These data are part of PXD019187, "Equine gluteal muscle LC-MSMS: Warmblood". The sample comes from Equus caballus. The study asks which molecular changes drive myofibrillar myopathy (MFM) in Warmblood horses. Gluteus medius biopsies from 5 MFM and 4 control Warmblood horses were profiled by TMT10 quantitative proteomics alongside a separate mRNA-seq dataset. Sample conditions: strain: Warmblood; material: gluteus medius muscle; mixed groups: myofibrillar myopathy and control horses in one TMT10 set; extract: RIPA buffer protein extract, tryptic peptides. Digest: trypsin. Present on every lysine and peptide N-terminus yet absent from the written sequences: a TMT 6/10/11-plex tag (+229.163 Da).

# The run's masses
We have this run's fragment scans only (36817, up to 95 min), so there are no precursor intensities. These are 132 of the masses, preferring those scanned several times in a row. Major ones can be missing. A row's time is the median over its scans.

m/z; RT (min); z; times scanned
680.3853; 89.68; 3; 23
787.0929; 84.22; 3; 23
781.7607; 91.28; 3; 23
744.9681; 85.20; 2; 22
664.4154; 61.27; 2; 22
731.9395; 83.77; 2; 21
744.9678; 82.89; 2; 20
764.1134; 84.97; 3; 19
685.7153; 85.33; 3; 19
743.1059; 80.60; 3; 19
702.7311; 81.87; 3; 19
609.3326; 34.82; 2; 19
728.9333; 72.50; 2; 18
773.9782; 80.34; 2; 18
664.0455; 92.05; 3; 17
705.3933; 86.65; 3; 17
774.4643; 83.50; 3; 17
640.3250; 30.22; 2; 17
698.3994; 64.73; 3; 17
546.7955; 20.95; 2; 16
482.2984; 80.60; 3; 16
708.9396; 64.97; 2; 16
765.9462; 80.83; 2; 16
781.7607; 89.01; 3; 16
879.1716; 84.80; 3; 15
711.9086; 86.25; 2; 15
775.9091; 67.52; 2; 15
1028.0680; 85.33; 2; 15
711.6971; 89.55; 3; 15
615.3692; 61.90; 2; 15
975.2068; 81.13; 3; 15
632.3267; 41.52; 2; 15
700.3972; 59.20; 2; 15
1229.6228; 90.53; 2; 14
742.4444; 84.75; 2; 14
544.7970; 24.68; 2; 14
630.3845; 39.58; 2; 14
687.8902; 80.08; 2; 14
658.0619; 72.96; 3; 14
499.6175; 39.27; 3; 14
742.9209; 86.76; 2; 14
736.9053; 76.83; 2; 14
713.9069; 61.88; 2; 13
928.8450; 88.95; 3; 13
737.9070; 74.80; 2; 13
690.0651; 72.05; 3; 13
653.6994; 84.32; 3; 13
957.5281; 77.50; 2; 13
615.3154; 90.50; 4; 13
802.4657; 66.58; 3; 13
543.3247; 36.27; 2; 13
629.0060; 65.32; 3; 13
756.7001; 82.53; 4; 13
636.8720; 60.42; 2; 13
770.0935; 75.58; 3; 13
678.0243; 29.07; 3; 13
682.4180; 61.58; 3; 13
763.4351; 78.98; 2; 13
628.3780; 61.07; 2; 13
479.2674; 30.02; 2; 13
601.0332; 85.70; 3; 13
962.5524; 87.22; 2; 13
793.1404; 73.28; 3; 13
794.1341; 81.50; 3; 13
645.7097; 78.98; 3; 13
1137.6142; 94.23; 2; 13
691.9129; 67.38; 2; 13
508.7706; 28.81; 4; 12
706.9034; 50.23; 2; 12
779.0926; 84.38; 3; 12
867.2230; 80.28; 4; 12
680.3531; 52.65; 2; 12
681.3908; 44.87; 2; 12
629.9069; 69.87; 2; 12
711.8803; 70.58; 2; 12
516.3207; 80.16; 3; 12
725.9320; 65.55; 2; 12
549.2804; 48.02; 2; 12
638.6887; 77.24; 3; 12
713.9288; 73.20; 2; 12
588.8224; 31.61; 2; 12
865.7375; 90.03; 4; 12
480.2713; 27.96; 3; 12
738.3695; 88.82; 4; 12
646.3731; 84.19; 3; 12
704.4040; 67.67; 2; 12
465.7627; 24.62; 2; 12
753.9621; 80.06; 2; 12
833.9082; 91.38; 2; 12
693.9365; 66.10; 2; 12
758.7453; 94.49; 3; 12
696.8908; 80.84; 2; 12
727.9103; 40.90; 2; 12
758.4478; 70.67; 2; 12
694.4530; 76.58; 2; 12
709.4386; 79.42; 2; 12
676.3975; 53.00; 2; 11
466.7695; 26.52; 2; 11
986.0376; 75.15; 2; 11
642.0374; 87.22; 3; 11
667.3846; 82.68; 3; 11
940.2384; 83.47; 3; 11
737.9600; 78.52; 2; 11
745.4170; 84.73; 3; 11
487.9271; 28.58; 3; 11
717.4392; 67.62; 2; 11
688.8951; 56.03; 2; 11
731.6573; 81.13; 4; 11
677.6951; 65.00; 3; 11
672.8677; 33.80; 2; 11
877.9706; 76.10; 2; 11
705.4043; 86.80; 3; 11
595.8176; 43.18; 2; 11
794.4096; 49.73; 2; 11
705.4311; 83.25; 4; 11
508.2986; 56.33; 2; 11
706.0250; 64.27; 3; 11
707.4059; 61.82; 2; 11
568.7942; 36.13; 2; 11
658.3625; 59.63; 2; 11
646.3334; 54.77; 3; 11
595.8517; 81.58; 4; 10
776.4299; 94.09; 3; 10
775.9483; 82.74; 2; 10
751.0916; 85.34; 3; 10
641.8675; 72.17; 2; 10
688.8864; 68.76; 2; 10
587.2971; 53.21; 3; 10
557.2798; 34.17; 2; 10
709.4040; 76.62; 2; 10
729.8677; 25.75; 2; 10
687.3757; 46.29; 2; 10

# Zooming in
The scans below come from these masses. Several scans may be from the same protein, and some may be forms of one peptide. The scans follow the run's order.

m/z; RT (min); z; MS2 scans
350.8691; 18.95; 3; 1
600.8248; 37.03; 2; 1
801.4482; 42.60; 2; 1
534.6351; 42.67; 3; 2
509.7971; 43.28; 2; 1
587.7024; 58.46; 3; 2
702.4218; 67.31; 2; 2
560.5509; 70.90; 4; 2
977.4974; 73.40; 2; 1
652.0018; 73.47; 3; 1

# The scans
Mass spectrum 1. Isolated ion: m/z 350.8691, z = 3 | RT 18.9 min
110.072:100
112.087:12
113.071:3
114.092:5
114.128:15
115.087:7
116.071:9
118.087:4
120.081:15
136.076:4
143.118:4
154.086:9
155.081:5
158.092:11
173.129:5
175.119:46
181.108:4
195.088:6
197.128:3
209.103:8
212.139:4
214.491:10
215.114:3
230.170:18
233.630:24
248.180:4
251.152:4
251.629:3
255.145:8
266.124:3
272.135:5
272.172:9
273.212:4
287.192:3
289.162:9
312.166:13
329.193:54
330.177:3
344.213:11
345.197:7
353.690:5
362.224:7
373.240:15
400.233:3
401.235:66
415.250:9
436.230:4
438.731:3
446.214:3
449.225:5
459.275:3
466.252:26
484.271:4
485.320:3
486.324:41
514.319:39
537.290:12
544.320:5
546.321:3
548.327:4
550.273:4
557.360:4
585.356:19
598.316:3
Plausible peptides:
1) GGGIAHGPR (firm, 99%)
From: Large ribosomal subunit protein uL4m (MRPL4, F6WYA2)
Ions assigned:
m/z 110.072: immonium H
m/z 112.087: immonium R-NH3
m/z 155.081: internal GP
m/z 158.092: y1-NH3+
m/z 175.119: y1+
m/z 181.108: internal AH-CO
m/z 195.088: internal HG
m/z 209.103: internal AH
m/z 230.170: tag ion
m/z 233.630: y4++
m/z 255.145: y2-NH3+
m/z 266.124: internal AHG
m/z 272.172: y2+
m/z 287.192: b1+
m/z 312.166: y3-NH3+
m/z 329.193: y3+
m/z 344.213: b2+
m/z 345.197: precursor-NH3+++
m/z 373.240: a3+
m/z 401.235: b3+
m/z 449.225: y4-NH3+
m/z 466.252: y4+
m/z 486.324: a4+
m/z 514.319: b4+
m/z 537.290: y5+
m/z 557.360: a5+
m/z 585.356: b5+

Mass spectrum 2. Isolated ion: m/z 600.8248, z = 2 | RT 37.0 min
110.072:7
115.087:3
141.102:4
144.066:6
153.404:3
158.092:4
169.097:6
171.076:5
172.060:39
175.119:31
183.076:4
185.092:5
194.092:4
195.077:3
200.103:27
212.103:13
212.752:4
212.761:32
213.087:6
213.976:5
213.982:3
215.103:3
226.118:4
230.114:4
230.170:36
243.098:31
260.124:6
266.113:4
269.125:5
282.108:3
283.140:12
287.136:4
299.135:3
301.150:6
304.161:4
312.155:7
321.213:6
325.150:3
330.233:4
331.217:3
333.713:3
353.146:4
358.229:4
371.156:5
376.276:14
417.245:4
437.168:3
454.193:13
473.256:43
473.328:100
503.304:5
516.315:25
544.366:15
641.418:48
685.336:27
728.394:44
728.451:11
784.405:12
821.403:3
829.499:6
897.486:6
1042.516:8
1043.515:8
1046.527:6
Plausible peptides:
1) QDPDVIER (firm, 99%)
From: Hemopexin (HPX, F6X1I8)
Ions assigned:
m/z 158.092: y1-NH3+
m/z 175.119: y1+
m/z 230.170: tag ion
m/z 287.136: y2-NH3+
m/z 304.161: y2+
m/z 312.155: internal PDV
m/z 330.233: a1+
m/z 358.229: b1+
m/z 417.245: y3+
m/z 473.256: b2+
m/z 516.315: y4+
m/z 685.336: b4+
m/z 728.394: y6+
m/z 784.405: b5+
m/z 897.486: b6+

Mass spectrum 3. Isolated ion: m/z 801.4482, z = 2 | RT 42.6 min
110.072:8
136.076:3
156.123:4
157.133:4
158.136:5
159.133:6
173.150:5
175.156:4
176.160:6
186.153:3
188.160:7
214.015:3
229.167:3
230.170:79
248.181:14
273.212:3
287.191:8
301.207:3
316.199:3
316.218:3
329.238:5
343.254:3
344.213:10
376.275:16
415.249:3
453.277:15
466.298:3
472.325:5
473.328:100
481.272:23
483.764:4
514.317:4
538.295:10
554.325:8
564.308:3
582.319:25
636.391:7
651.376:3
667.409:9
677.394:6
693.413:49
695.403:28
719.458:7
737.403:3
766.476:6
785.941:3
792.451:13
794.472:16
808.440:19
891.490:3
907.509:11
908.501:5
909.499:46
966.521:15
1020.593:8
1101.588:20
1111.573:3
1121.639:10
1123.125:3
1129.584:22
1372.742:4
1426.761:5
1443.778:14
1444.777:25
Plausible peptides:
1) GGHTLVDGYPK (firm, 99%)
From: Hemopexin (HPX, F6X1I8)
Ions assigned:
m/z 110.072: immonium H
m/z 136.076: immonium Y
m/z 230.170: tag ion
m/z 287.191: b1+
m/z 316.218: a2+
m/z 344.213: b2+
m/z 376.275: y1+
m/z 453.277: a3+
m/z 473.328: y2+
m/z 481.272: b3+
m/z 483.764: b8++
m/z 554.325: a4+
m/z 564.308: b4-H2O+
m/z 582.319: b4+
m/z 636.391: y3+
m/z 667.409: a5+
m/z 677.394: b5-H2O+
m/z 693.413: y4+
m/z 695.403: b5+
m/z 766.476: a6+
m/z 792.451: precursor-H2O++
m/z 794.472: b6+
m/z 808.440: y5+
m/z 891.490: b7-H2O+
m/z 907.509: y6+
m/z 908.501: y6+ isotope
m/z 909.499: b7+
m/z 966.521: b8+
m/z 1020.593: y7+
m/z 1101.588: a9+
m/z 1111.573: b9-H2O+
m/z 1121.639: y8+
m/z 1129.584: b9+

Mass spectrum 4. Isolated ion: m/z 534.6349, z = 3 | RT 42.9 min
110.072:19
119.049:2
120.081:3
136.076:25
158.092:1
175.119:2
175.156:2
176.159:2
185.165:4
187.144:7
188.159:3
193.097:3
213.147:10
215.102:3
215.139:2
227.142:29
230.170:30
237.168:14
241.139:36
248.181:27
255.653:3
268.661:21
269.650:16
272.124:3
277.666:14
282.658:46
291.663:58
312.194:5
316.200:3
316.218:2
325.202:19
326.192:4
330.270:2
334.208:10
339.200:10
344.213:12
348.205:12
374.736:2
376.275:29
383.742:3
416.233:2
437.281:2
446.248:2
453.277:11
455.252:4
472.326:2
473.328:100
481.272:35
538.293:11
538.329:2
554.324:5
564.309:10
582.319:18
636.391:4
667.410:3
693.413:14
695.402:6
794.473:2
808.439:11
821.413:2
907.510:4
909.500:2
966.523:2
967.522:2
Same neutral mass as scan 3, in a different charge state and at about the same time. Shared peaks include scan 3's b7+, b8+, y1+, y2+, y3+, y4+, y5+ and y6+.
Plausible peptides:
1) GGHTLVDGYPK (firm, 99%)
From: Hemopexin (HPX, F6X1I8)
Ions assigned:
m/z 110.072: immonium H
m/z 136.076: immonium Y
m/z 187.144: internal TL-CO
m/z 215.102: internal VD
m/z 215.139: internal TL
m/z 230.170: tag ion
m/z 237.168: y2++
m/z 241.139: b3++
m/z 272.124: internal VDG
m/z 282.658: b4-H2O++
m/z 291.663: b4++
m/z 316.218: a2+
m/z 339.200: b5-H2O++
m/z 344.213: b2+
m/z 348.205: b5++
m/z 376.275: y1+
m/z 446.248: b7-H2O++
m/z 453.277: a3+
m/z 455.252: b7++
m/z 473.328: y2+
m/z 481.272: b3+
m/z 554.324: a4+
m/z 564.309: b4-H2O+
m/z 582.319: b4+
m/z 636.391: y3+
m/z 667.410: a5+
m/z 693.413: y4+
m/z 695.402: b5+
m/z 794.473: b6+
m/z 808.439: y5+
m/z 907.510: y6+
m/z 909.500: b7+
m/z 966.523: b8+
m/z 967.522: b8+ isotope

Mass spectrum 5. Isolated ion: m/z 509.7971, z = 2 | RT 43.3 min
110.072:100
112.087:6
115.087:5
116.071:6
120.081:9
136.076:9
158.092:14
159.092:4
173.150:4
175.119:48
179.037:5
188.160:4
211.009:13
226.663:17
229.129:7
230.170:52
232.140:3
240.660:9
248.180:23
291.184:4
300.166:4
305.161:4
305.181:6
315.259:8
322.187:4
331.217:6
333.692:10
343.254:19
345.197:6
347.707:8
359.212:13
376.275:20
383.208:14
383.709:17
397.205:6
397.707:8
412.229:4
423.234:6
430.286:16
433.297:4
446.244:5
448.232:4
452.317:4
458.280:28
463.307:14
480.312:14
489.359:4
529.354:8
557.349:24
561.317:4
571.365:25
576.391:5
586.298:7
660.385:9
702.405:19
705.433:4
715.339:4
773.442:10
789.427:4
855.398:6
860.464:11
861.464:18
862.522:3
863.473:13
Plausible peptides:
1) EVLMAAR (firm, 99%)
From: Cytochrome c oxidase subunit 5B, mitochondrial (ANKRD23, A0A3Q2HIK9)
Ions assigned:
m/z 112.087: immonium R-NH3
m/z 158.092: y1-NH3+
m/z 175.119: y1+
m/z 229.129: y2-NH3+
m/z 230.170: tag ion
m/z 300.166: y3-NH3+
m/z 322.187: y6-NH3++
m/z 331.217: a1+
m/z 359.212: b1+
m/z 430.286: a2+
m/z 448.232: y4+
m/z 458.280: b2+
m/z 561.317: y5+
m/z 571.365: b3+
m/z 660.385: y6+
m/z 702.405: b4+
m/z 773.442: b5+

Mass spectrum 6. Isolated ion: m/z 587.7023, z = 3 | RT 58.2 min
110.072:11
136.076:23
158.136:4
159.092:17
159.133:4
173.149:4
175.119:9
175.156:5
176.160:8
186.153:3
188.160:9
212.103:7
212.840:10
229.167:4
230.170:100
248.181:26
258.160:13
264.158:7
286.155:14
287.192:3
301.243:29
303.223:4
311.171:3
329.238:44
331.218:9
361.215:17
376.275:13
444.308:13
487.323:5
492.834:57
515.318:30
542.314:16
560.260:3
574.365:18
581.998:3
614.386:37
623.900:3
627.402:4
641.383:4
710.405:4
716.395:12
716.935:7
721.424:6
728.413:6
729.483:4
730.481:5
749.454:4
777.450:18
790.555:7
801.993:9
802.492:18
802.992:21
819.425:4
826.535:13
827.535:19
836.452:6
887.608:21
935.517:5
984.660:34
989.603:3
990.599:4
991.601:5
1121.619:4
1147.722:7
Plausible peptides:
1) VWVYPPGKK (firm, 99%)
From: Hemopexin (HPX, F6X1I8)
Ions assigned:
m/z 136.076: immonium Y
m/z 159.092: immonium W
m/z 230.170: tag ion
m/z 258.160: internal WV-CO
m/z 286.155: internal WV
m/z 301.243: a1+
m/z 329.238: b1+
m/z 376.275: y1+
m/z 444.308: y4++
m/z 487.323: a2+
m/z 492.834: y5++
m/z 515.318: b2+
m/z 574.365: y6++
m/z 614.386: b3+
m/z 623.900: y7++
m/z 716.935: y8++
m/z 749.454: a4+
m/z 777.450: b4+
m/z 790.555: y3+
m/z 887.608: y4+
m/z 984.660: y5+
m/z 1147.722: y6+

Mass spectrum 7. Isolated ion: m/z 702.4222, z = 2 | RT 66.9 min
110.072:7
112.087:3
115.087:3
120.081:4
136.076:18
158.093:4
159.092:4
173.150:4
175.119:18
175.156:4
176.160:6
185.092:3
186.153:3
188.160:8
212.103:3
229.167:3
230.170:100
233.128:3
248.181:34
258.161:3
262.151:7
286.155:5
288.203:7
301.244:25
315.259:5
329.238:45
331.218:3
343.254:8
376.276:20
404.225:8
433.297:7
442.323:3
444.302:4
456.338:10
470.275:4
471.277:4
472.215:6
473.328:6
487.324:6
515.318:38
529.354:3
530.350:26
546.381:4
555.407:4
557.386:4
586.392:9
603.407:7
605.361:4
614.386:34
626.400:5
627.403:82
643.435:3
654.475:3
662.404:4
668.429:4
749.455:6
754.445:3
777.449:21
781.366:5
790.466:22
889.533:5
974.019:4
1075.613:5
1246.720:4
Compared with scan 6, the neutral mass is about 357.26 Da lighter. The peaks in common include scan 6's b1+, b2+, b3+, b4+ and y1+. Shifted by that mass: that scan's y3+ to 433.297 (y2+ here), y4+ to 530.350 (y3+ here), y5+ to 627.403 (y4+ here), y6+ to 790.466 (y5+ here).
Plausible peptides:
1) VWVYPPGK (firm, 99%)
From: Hemopexin (HPX, F6X1I8)
Ions assigned:
m/z 136.076: immonium Y
m/z 159.092: immonium W
m/z 230.170: tag ion
m/z 258.161: internal WV-CO
m/z 286.155: internal WV
m/z 301.244: a1+
m/z 329.238: b1+
m/z 376.276: y1+
m/z 433.297: y2+
m/z 487.324: a2+
m/z 515.318: b2+
m/z 530.350: y3+
m/z 586.392: a3+
m/z 614.386: b3+
m/z 627.403: y4+
m/z 749.455: a4+
m/z 777.449: b4+
m/z 790.466: y5+
m/z 889.533: y6+
m/z 1075.613: y7+

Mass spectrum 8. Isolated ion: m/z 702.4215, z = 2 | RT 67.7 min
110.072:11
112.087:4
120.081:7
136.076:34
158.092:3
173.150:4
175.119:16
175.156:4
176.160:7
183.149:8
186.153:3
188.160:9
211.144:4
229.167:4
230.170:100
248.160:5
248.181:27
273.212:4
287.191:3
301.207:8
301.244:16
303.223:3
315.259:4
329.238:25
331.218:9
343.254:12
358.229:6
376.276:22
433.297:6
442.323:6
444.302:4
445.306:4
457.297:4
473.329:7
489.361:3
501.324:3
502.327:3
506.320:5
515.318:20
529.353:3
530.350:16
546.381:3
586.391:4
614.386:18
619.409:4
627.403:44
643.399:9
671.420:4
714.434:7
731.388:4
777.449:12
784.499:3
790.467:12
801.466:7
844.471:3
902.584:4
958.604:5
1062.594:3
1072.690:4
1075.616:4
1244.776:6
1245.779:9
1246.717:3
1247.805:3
Same precursor as scan 7. Recurring here: scan 7's b3+, b4+, y1+, y2+, y3+, y4+, y5+ and y7+.
Plausible peptides:
1) VWVYPPGK (firm, 99%)
From: Hemopexin (HPX, F6X1I8)
Ions assigned:
m/z 136.076: immonium Y
m/z 230.170: tag ion
m/z 301.244: a1+
m/z 329.238: b1+
m/z 376.276: y1+
m/z 433.297: y2+
m/z 515.318: b2+
m/z 530.350: y3+
m/z 586.391: a3+
m/z 614.386: b3+
m/z 627.403: y4+
m/z 777.449: b4+
m/z 790.467: y5+
m/z 1075.616: y7+

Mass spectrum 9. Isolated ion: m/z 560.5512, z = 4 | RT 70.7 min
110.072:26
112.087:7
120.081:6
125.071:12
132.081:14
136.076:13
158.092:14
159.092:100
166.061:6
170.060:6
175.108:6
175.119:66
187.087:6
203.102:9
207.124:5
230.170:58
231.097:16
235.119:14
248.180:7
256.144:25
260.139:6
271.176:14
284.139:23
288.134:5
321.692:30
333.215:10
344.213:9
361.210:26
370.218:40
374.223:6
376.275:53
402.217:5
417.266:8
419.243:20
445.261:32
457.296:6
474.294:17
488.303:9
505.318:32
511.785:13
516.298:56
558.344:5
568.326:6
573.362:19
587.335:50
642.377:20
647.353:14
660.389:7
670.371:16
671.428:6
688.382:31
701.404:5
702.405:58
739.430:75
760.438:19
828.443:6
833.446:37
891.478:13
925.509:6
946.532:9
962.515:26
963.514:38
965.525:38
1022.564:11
Plausible peptides:
1) SGAAATWTELPWPHEK (firm, 99%)
From: Hemopexin (HPX, F6X1I8)
Ions assigned:
m/z 110.072: immonium H
m/z 159.092: immonium W
m/z 203.102: internal TE-CO
m/z 207.124: internal PH-CO
m/z 230.170: tag ion
m/z 231.097: internal TE
m/z 235.119: internal PH
m/z 256.144: internal PW-CO
m/z 260.139: internal TW-CO
m/z 284.139: internal PW
m/z 288.134: internal TW
m/z 321.692: y3++
m/z 361.210: y4-H2O++
m/z 370.218: y4++
m/z 374.223: b2+
m/z 376.275: y1+
m/z 417.266: a3+
m/z 445.261: b3+
m/z 488.303: a4+
m/z 505.318: y2+
m/z 511.785: y6++
m/z 516.298: b4+
m/z 568.326: y7++
m/z 587.335: b5+
m/z 642.377: y3+
m/z 660.389: a6+
m/z 670.371: b6-H2O+
m/z 688.382: b6+
m/z 739.430: y4+
m/z 925.509: y5+
m/z 1022.564: y6+
Likely interfering peptide: MIVEMLR (2+, m/z 560.82): y1+ 175.119, y3+ 419.243, b2+ 474.294, b3+ 573.362, y5+ 647.353, b4+ 702.405, y6+ 760.438, b5+ 833.446, b6+ 946.532

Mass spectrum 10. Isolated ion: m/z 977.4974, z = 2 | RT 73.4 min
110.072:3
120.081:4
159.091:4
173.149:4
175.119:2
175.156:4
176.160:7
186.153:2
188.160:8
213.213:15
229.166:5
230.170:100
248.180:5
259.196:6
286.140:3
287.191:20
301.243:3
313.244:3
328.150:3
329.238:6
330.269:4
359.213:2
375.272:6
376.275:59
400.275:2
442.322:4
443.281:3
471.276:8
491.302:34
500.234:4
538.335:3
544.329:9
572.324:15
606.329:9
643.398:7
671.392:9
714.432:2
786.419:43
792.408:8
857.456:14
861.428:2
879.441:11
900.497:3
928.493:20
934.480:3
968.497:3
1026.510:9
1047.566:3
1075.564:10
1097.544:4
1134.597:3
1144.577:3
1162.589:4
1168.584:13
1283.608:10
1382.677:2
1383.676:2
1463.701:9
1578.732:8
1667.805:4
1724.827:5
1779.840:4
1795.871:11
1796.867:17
Plausible peptides:
1) GPSTVDAAFSWDDK (firm, 99%)
From: Hemopexin (HPX, F6X1I8)
Ions assigned:
m/z 120.081: immonium F
m/z 159.091: immonium W
m/z 230.170: tag ion
m/z 259.196: a1+
m/z 286.140: internal PST
m/z 287.191: b1+
m/z 376.275: y1+
m/z 443.281: a3+
m/z 471.276: b3+
m/z 491.302: y2+
m/z 500.234: internal PSTVD
m/z 544.329: a4+
m/z 572.324: b4+
m/z 606.329: y3+
m/z 643.398: a5+
m/z 671.392: b5+
m/z 786.419: b6+
m/z 792.408: y4+
m/z 857.456: b7+
m/z 861.428: y5-H2O+
m/z 879.441: y5+
m/z 900.497: a8+
m/z 928.493: b8+
m/z 968.497: precursor-H2O++
m/z 1026.510: y6+
m/z 1047.566: a9+
m/z 1075.564: b9+
m/z 1097.544: y7+
m/z 1134.597: a10+
m/z 1144.577: b10-H2O+
m/z 1162.589: b10+
m/z 1168.584: y8+
m/z 1283.608: y9+
m/z 1382.677: y10+
m/z 1383.676: y10+ isotope
m/z 1463.701: b12+
m/z 1578.732: b13+
m/z 1667.805: y13+

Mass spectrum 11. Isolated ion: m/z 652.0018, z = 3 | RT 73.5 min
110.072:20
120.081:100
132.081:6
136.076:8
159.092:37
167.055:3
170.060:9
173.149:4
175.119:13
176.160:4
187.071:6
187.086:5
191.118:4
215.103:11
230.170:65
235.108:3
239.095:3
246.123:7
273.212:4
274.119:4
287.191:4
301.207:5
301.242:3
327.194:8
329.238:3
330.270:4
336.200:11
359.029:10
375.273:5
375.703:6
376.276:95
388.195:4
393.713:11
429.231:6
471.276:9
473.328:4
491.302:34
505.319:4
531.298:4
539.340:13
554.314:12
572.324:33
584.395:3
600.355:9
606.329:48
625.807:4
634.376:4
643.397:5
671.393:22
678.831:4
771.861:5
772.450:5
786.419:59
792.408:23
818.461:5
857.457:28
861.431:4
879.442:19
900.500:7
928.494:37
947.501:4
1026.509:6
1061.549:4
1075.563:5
The same neutral mass as scan 10, at another charge and at about the same time. Shared peaks include scan 10's b8+, b9+, y1+, y2+, y3+, y4+, y5+ and y6+.
Plausible peptides:
1) GPSTVDAAFSWDDK (firm, 99%)
From: Hemopexin (HPX, F6X1I8)
Ions assigned:
m/z 120.081: immonium F
m/z 159.092: immonium W
m/z 187.071: internal DA
m/z 215.103: internal VD
m/z 230.170: tag ion
m/z 235.108: internal FS
m/z 246.123: internal SW-CO
m/z 274.119: internal SW
m/z 287.191: b1+
m/z 376.276: y1+
m/z 388.195: y4-NH3++
m/z 471.276: b3+
m/z 491.302: y2+
m/z 554.314: b4-H2O+
m/z 572.324: b4+
m/z 606.329: y3+
m/z 643.397: a5+
m/z 671.393: b5+
m/z 786.419: b6+
m/z 792.408: y4+
m/z 857.457: b7+
m/z 861.431: y5-H2O+
m/z 879.442: y5+
m/z 900.500: a8+
m/z 928.494: b8+
m/z 1026.509: y6+
m/z 1075.563: b9+

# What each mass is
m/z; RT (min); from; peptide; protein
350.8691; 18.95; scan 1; GGGIAHGPR; MRPL4
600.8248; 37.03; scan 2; QDPDVIER; HPX
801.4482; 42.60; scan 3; GGHTLVDGYPK; HPX
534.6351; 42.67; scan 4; GGHTLVDGYPK; HPX
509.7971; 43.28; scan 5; EVLMAAR; ANKRD23
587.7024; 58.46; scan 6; VWVYPPGKK; HPX
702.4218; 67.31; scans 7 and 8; VWVYPPGK; HPX
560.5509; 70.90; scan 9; SGAAATWTELPWPHEK; HPX
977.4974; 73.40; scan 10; GPSTVDAAFSWDDK; HPX
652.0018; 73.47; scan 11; GPSTVDAAFSWDDK; HPX

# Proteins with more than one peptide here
- Scans 2, 3, 4, 6, 7, 8, 9, 10 and 11: 6 peptides of Hemopexin (HPX, F6X1I8). These scans cover residues 44-51, 118-126, 304-317, 333-343 and 387-402 of its 462 residues.